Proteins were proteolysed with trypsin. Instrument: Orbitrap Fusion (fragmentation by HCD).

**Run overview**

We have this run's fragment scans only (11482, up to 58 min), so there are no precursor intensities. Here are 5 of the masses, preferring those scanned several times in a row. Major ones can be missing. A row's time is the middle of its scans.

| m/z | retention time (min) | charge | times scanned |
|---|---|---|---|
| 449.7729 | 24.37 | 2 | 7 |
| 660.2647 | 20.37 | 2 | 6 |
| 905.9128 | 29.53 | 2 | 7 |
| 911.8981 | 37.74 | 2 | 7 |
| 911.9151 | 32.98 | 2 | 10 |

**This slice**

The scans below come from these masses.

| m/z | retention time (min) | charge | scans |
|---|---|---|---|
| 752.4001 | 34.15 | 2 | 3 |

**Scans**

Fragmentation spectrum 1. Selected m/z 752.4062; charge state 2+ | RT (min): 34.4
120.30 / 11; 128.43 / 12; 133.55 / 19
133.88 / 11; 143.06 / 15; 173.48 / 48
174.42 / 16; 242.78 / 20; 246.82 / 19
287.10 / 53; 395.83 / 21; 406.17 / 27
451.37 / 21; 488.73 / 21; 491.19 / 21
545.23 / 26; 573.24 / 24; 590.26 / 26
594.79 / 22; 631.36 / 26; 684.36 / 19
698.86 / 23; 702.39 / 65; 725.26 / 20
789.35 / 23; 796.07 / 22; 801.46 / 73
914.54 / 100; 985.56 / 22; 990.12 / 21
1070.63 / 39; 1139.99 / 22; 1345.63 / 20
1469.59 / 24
Rank 1: NGS[Formyl]FGVLVATNVAAR (45%); or [Formyl]-NGSFGVLVATNVAAR (40%)
These differ only in where the modification sits.
Marked peaks for the first candidate: 631.36 y6 | 702.39 y7 | 801.46 y8 | 914.54 y9 | 1070.63 y11 | 287.10 b3 | 491.19 b5 | 590.26 b6 | 573.24 b6-17

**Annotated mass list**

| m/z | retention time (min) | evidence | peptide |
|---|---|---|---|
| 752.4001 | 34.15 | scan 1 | NGS[Formyl]FGVLVATNVAAR (site uncertain) |